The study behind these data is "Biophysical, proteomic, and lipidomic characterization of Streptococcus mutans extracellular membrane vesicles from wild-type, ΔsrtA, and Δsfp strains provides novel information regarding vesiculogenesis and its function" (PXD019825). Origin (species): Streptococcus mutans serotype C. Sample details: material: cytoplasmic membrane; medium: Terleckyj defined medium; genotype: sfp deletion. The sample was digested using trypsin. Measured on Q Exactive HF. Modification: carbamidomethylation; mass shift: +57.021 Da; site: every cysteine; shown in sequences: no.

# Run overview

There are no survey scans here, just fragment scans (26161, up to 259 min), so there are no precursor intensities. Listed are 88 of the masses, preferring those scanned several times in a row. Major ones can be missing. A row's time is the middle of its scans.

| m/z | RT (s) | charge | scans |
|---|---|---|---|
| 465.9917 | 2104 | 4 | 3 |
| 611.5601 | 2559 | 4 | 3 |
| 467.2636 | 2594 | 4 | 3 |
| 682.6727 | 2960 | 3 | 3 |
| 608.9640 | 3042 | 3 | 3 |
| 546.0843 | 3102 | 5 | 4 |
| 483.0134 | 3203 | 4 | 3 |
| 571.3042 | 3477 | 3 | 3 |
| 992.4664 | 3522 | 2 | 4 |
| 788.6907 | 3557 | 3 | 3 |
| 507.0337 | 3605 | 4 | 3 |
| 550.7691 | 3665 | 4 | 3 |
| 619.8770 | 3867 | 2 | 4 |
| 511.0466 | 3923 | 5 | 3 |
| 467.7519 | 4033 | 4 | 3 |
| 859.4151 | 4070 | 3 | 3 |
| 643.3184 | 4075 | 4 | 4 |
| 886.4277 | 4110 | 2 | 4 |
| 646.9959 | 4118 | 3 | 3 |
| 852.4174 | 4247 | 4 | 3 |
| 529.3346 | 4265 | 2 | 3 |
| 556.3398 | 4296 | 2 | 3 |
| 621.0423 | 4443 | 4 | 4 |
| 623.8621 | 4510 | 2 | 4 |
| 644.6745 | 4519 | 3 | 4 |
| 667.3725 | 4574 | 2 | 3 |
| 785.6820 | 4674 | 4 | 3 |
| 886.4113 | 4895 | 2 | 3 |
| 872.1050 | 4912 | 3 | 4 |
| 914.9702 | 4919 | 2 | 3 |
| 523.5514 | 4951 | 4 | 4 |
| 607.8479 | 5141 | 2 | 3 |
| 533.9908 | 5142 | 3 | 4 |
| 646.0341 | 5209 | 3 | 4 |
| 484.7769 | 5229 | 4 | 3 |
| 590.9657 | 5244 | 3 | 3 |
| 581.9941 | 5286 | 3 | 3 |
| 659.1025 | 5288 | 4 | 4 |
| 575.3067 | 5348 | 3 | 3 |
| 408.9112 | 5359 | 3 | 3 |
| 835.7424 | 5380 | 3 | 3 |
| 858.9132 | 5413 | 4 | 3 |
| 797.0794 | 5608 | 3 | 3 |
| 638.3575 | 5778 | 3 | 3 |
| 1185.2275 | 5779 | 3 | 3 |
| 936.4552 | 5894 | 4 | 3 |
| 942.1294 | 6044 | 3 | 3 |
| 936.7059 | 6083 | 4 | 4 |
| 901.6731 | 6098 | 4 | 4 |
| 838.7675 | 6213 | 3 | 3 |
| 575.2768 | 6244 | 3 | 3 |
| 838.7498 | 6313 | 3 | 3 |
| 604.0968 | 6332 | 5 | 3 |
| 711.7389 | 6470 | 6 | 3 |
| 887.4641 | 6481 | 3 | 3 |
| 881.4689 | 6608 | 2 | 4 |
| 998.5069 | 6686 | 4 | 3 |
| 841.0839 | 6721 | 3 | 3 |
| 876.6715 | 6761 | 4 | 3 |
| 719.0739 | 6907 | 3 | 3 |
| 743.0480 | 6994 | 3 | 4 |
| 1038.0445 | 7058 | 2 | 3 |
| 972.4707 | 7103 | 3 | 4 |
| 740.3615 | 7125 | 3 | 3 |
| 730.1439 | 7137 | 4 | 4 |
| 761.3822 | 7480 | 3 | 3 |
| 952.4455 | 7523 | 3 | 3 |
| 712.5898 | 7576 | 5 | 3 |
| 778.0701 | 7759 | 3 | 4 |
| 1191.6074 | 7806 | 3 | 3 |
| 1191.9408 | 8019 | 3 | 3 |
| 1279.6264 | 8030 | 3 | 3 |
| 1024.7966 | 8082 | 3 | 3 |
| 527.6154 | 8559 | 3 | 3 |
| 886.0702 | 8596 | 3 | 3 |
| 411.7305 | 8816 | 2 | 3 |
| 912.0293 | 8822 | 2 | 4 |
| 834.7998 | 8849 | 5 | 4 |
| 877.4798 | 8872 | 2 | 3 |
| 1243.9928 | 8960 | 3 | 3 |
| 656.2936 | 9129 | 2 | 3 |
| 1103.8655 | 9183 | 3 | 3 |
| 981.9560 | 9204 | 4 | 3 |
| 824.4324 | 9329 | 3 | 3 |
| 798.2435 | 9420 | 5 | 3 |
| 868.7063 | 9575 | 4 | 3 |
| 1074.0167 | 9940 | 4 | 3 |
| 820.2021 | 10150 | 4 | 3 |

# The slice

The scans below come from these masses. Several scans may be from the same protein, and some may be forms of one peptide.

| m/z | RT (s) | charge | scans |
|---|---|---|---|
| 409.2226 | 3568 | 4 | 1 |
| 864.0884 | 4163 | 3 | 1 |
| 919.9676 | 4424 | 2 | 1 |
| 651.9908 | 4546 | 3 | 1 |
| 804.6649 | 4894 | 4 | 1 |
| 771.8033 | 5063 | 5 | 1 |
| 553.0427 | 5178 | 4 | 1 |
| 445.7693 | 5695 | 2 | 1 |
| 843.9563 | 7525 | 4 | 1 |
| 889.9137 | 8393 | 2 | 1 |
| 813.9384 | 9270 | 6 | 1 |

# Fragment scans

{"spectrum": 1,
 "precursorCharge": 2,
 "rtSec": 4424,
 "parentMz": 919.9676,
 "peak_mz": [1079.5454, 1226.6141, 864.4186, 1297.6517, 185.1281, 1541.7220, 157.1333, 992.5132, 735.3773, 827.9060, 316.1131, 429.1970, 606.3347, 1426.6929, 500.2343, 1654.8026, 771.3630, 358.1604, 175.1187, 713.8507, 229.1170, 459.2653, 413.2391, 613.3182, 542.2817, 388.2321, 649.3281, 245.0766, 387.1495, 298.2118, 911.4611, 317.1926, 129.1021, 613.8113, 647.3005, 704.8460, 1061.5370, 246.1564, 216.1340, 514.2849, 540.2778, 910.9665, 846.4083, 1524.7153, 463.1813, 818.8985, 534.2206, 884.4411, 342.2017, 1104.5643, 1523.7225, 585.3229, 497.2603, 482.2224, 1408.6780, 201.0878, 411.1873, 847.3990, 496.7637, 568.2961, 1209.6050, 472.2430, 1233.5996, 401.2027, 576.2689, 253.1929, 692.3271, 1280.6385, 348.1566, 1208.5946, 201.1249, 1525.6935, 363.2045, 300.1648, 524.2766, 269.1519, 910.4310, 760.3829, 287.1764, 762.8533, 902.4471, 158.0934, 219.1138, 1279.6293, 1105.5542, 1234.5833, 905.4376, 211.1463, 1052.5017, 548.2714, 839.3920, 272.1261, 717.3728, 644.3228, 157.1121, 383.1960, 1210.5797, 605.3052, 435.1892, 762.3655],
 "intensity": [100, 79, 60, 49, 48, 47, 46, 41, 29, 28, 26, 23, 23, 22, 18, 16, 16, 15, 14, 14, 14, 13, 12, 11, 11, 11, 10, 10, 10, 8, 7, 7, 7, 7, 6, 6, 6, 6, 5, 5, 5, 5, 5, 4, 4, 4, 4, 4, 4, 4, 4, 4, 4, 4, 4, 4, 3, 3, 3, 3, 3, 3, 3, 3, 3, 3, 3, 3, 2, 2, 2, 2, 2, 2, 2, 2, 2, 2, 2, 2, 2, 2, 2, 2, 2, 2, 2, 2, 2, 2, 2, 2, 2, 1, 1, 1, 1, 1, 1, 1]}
Interpreted peaks: a2 = 157.13, y1-NH3 = 158.09, y1 = 175.12, b2 = 185.13, internal-EA = 201.09, internal-ID-CO = 201.12, internal-SK = 216.13, internal-AF = 219.11, internal-ID = 229.12, internal-DE = 245.08, y2 = 246.16, b3 = 298.21, y3-NH3 = 300.16, internal-DEA = 316.11, y3 = 317.19, internal-IID = 342.20, internal-EAF = 348.16, internal-IDE = 358.16, internal-FSK = 363.20, y4 = 388.23, b4 = 413.24, internal-IDEA = 429.20, internal-EAFS = 435.19, y5 = 459.27, internal-DEAF = 463.18, y9 2+ = 496.76, a5 = 514.28, y10 2+ = 540.28, b5 = 542.28, a6 = 585.32, y6 = 606.33, b6 = 613.32, y11 2+ = 613.81, y12 2+ = 649.33, y13-H2O 2+ = 704.85, y13 2+ = 713.85, y7-H2O = 717.37, y7 = 735.38, b7 = 760.38, y14-H2O 2+ = 762.37, y14-NH3 2+ = 762.85, y14 2+ = 771.36, y15-H2O 2+ = 818.90, y15 2+ = 827.91, y8-H2O = 846.41, y8-NH3 = 847.40, y8 = 864.42, y16 2+ = 884.44, parent-H2O 2+ = 910.97, parent-NH3 2+ = 911.46, y9 = 992.51, y10-H2O = 1061.54, y10 = 1079.55, b10 = 1104.56, y11-H2O = 1208.59, y11-H2O isotope = 1209.61, y11 = 1226.61, b11 = 1233.60, y12-H2O = 1279.63, y12-H2O isotope = 1280.64, y12 = 1297.65, y13-H2O = 1408.68, y13 = 1426.69, y14-H2O = 1523.72, y14-H2O isotope = 1524.72, y14 = 1541.72, y15 = 1654.80
Peptide matches:
1. AIIDEAFSKEEFAAAAR: 99%

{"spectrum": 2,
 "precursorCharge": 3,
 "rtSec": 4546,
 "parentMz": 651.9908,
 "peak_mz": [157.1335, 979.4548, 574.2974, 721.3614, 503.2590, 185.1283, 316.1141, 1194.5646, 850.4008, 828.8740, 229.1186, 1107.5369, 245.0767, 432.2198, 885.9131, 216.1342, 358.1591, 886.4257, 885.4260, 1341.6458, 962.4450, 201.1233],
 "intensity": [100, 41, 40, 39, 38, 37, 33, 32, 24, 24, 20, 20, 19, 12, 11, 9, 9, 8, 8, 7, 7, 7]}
Compared with scan 1, this peptide measures about 115.03 Da heavier. Recurring here: scan 1's b2. Moved by the same mass: that scan's y3 to 432.22 (y4 here), y4 to 503.26 (y5 here), y5 to 574.30 (y6 here), y6 to 721.36 (y7 here), y7 to 850.40 (y8 here).
Interpreted peaks: a2 = 157.13, b2 = 185.13, internal-ID-CO = 201.12, internal-SK = 216.13, internal-ID = 229.12, internal-DE = 245.08, internal-DEA = 316.11, internal-IDE = 358.16, y4 = 432.22, y5 = 503.26, y6 = 574.30, y7 = 721.36, y15 2+ = 828.87, y8 = 850.40, y16 2+ = 885.43, y9 = 979.45, y10 = 1107.54, y11 = 1194.56, y12 = 1341.65
Peptide matches:
1. AIIDEAFSKEEFAAAARN(+0.98): 98%

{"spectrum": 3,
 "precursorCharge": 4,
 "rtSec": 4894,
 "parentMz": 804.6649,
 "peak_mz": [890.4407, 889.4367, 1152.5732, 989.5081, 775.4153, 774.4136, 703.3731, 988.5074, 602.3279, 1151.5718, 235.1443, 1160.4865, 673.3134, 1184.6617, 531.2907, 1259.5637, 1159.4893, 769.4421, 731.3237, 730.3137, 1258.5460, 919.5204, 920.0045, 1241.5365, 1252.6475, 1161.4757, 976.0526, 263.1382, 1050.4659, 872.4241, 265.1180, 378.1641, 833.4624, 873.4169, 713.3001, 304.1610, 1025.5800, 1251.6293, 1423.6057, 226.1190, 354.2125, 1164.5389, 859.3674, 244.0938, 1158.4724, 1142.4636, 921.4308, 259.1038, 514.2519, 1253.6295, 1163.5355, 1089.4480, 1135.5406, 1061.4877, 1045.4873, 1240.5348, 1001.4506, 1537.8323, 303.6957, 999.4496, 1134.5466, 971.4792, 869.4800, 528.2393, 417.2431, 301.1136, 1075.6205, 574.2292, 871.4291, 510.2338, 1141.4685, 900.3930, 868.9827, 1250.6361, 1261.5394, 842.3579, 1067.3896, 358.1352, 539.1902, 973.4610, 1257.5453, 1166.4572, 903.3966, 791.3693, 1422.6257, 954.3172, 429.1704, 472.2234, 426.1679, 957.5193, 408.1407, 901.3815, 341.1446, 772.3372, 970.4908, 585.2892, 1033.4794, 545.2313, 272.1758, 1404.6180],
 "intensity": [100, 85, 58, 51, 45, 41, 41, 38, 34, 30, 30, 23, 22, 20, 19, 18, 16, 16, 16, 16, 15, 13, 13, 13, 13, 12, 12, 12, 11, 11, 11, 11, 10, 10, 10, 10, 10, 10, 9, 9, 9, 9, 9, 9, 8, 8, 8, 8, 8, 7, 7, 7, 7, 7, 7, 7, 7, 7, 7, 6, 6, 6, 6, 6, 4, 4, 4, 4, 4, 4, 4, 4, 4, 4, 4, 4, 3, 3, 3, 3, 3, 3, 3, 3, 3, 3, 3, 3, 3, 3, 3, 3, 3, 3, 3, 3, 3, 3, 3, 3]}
Interpreted peaks: -
Peptide matches: no peptide assigned

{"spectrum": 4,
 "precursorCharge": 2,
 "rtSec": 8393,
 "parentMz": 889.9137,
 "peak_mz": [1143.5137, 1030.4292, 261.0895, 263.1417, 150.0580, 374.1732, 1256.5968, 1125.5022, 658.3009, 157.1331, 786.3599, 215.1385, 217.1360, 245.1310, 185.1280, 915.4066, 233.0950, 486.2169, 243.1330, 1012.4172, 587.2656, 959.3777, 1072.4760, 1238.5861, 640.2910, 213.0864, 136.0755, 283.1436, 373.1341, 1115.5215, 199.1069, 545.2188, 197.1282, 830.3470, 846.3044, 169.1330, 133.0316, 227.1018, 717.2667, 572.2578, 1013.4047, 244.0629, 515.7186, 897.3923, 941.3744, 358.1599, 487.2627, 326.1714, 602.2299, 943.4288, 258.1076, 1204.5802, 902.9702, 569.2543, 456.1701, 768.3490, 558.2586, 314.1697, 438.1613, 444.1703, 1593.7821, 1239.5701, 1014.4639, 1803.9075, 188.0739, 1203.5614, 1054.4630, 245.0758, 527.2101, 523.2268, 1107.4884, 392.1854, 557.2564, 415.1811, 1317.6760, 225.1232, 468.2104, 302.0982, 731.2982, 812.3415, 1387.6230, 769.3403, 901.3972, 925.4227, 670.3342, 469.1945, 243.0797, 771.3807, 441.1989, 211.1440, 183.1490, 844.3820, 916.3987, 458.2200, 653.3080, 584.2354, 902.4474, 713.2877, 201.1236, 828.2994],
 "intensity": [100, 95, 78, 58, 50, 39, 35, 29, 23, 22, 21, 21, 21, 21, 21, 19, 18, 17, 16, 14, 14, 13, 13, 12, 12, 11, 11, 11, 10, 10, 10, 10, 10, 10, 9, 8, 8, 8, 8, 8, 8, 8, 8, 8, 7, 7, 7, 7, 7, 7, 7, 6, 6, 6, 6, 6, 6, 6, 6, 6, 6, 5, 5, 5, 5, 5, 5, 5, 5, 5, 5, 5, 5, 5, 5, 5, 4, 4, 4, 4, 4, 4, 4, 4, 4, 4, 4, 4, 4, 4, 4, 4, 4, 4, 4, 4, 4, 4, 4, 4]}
Interpreted peaks: -
Peptide matches: none found

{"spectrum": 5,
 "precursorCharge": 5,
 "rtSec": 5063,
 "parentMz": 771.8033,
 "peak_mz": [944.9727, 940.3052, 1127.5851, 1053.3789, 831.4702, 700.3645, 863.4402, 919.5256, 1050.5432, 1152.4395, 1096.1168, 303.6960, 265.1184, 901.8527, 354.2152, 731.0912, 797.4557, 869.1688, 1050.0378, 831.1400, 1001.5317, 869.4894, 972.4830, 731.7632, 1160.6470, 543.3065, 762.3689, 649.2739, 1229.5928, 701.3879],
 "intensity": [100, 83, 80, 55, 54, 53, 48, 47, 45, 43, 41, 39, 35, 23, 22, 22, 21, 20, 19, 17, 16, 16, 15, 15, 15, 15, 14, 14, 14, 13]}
Interpreted peaks: a2 = 265.12, internal-PQK = 354.22, y20 3+ = 731.09, y23 3+ = 797.46, y24 3+ = 831.14, y26 3+ = 901.85, y17 2+ = 919.53, b8 = 940.31, b9 = 1053.38, y20 2+ = 1096.12, b10 = 1152.44
Peptide matches:
1. YEDCADADLVVITAGAPQKPGETRLDLVGKNLAINK: 60%
2. anything else: 40%

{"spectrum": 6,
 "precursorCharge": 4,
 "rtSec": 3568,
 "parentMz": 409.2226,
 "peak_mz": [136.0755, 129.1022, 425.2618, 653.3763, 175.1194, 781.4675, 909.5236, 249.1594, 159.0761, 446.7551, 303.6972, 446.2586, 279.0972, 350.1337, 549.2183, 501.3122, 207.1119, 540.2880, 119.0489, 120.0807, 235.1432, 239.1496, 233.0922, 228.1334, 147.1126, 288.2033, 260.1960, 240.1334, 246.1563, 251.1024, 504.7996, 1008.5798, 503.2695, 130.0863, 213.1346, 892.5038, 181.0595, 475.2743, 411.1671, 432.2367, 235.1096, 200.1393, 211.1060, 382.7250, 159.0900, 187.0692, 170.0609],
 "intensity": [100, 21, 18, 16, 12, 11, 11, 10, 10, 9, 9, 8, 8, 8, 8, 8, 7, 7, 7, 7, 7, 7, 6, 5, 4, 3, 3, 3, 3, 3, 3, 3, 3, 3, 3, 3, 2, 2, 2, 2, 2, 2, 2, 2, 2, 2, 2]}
Interpreted peaks: imm(Y) = 136.08, internal-DA-CO = 159.08, y1 = 175.12, internal-DA = 187.07, internal-VQ-CO = 200.14, internal-AY-CO = 207.11, y3 2+ = 213.13, internal-VQ = 228.13, internal-AY = 235.11, a2 = 249.16, internal-YD-CO = 251.10, internal-YD = 279.10, y2 = 288.20, internal-YDA = 350.13, y6-NH3 2+ = 382.73, y3 = 425.26, y7-H2O 2+ = 446.26, y7-NH3 2+ = 446.76, y8 2+ = 504.80, y4 = 540.29, y5 = 653.38, y6 = 781.47, y7-NH3 = 892.50, y7 = 909.52
Peptide matches:
1. LYDAYVQKLDHLR: 99%

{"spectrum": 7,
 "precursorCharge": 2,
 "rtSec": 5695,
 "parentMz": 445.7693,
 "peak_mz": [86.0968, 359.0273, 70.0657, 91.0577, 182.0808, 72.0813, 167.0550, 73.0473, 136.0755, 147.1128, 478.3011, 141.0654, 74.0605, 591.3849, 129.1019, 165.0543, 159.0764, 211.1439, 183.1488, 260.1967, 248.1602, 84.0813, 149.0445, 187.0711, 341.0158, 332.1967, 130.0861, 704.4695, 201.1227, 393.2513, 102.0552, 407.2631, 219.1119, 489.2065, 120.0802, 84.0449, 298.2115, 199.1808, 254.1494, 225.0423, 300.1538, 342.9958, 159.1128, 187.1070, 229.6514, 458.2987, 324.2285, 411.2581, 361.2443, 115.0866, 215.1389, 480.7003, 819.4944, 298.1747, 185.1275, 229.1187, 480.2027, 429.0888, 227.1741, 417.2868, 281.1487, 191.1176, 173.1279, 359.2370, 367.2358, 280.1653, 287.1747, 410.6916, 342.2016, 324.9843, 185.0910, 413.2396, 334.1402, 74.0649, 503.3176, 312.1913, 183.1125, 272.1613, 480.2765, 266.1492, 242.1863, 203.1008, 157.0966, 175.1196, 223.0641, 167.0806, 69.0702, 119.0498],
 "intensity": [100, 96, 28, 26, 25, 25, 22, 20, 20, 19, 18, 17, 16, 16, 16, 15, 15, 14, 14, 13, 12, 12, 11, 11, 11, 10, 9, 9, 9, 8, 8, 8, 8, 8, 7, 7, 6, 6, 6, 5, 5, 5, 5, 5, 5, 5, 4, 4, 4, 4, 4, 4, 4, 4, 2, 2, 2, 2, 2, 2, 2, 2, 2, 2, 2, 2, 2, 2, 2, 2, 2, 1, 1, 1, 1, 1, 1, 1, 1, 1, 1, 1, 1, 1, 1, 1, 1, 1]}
Interpreted peaks: imm(K-NH3) = 84.08, imm(L/I) = 86.10, imm(F) = 120.08, y1-H2O = 129.10, y1-NH3 = 130.09, y1 = 147.11, a2 = 159.08, b2 = 187.07, y2-H2O = 242.19, y2 = 260.20, a3 = 272.16, internal-LLA = 298.21, b3 = 300.15, internal-LAF = 332.20, internal-DLL = 342.20, y3 = 407.26, b4 = 413.24, y4 = 478.30, y5 = 591.38, y6 = 704.47, y7 = 819.49
Peptide matches:
1. ADLLAFLK: 99%

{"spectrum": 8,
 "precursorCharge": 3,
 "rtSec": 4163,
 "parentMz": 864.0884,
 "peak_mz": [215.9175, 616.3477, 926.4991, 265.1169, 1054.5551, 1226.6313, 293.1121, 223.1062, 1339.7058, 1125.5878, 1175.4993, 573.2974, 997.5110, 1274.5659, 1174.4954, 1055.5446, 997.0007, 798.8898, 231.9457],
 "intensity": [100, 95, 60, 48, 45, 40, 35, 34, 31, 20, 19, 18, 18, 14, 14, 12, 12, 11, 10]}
Interpreted peaks: a2 = 265.12, b2 = 293.11, y5 = 573.30, y8 = 926.50, y10 = 1054.56, y11 = 1125.59, y12 = 1226.63, y13 = 1339.71
Peptide matches:
1. YEDCADADLVVITAGAPQKPGE(+14.02)TR: 35%
2. anything else: 65%

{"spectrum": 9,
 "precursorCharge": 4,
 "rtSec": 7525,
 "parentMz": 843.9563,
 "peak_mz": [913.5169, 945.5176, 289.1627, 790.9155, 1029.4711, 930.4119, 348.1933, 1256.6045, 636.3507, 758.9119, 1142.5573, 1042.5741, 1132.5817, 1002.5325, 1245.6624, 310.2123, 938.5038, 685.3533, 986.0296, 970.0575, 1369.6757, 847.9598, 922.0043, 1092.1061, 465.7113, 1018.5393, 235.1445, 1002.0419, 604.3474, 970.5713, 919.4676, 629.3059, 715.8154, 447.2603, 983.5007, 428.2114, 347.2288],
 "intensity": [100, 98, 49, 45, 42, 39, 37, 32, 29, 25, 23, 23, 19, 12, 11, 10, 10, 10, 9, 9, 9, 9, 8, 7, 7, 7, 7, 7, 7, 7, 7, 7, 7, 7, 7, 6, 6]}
Interpreted peaks: -
Peptide matches: no confident match

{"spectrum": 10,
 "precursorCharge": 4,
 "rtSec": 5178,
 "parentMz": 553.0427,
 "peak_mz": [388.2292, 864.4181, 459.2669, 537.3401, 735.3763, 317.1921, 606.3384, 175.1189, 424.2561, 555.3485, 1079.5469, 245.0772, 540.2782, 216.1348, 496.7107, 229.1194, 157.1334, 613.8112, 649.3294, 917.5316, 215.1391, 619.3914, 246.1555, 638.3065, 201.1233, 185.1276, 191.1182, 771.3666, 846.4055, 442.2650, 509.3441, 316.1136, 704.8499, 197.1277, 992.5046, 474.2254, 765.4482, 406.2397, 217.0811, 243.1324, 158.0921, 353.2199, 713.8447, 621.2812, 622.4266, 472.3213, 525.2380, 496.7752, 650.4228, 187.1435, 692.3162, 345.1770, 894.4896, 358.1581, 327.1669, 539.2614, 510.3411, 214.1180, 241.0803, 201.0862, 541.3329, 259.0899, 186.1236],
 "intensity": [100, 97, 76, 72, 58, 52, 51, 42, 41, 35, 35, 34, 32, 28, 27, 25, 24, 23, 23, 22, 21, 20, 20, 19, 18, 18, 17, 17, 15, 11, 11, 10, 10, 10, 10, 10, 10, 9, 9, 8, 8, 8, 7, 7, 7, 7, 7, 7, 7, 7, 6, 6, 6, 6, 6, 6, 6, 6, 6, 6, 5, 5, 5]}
Against scan 1, this peptide measures about 370.22 Da heavier. Shared peaks include scan 1's y8, y9, y10, y10 2+, y11 2+, y12 2+, y13 2+ and y14 2+. Shifted by that mass: scan 1's b2 to 555.35 (b5 here).
Interpreted peaks: internal-AI-CO = 157.13, y1-NH3 = 158.09, y1 = 175.12, internal-AI = 185.13, internal-EA = 201.09, internal-ID-CO = 201.12, internal-AAA = 214.12, a2 = 215.14, internal-SK = 216.13, internal-DE-CO = 217.08, internal-ID = 229.12, internal-EE-H2O = 241.08, b2 = 243.13, internal-DE = 245.08, y2 = 246.16, internal-EE = 259.09, internal-DEA = 316.11, y3 = 317.19, internal-SKE-H2O = 327.17, internal-SKE = 345.18, b3-H2O = 353.22, internal-IDE = 358.16, y4 = 388.23, b4-H2O = 424.26, b4 = 442.27, y5 = 459.27, b5-H2O = 537.34, y10 2+ = 540.28, b5 = 555.35, y6 = 606.34, y11 2+ = 613.81, y12 2+ = 649.33, b6-H2O = 650.42, y13-H2O 2+ = 704.85, y13 2+ = 713.84, y7 = 735.38, b7-H2O = 765.45, y14 2+ = 771.37, y8-H2O = 846.41, y8 = 864.42, b8-H2O = 894.49, y9 = 992.50, y10 = 1079.55
Peptide matches:
1. ELKAIIDEAFSKEEFAAAAR: 99%

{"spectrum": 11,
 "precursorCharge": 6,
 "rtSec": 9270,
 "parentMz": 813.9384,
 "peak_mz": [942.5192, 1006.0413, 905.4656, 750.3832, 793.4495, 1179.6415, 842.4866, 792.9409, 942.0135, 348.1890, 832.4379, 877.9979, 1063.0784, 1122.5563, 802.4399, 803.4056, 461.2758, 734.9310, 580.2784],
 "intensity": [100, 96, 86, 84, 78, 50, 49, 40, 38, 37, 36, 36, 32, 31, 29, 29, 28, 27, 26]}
Interpreted peaks: -
Peptide matches: unknown

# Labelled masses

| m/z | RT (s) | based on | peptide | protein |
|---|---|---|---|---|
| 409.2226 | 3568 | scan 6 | LYDAYVQKLDHLR | xseA |
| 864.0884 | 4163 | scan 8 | YEDCADADLVVITAGAPQKPGE(+14.02)TR (only a guess) | ldh, if the peptide is right |
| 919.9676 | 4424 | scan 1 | AIIDEAFSKEEFAAAAR | ldh |
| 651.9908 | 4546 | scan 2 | AIIDEAFSKEEFAAAARN(+0.98) | ldh |
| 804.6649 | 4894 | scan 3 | no label | - |
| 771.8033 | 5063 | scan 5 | YEDCADADLVVITAGAPQKPGETRLDLVGKNLAINK (uncertain) | ldh, if the peptide is right |
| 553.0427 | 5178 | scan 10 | ELKAIIDEAFSKEEFAAAAR | ldh |
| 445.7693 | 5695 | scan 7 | ADLLAFLK | xseA |
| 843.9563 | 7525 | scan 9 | no label | - |
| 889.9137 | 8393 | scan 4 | no label | - |
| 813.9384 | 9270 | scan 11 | no label | - |

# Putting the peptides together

- Scans 1, 2 and 10: 3 peptides of L-lactate dehydrogenase (ldh, P26283). These scans cover residues 308-328 of its 328 residues. Scans 5 and 8 may belong here too.
- Scans 6 and 7: 2 peptides of Exodeoxyribonuclease 7 large subunit (xseA, Q8DVB5). These scans cover residues 265-272 and 308-320 of its 447 residues.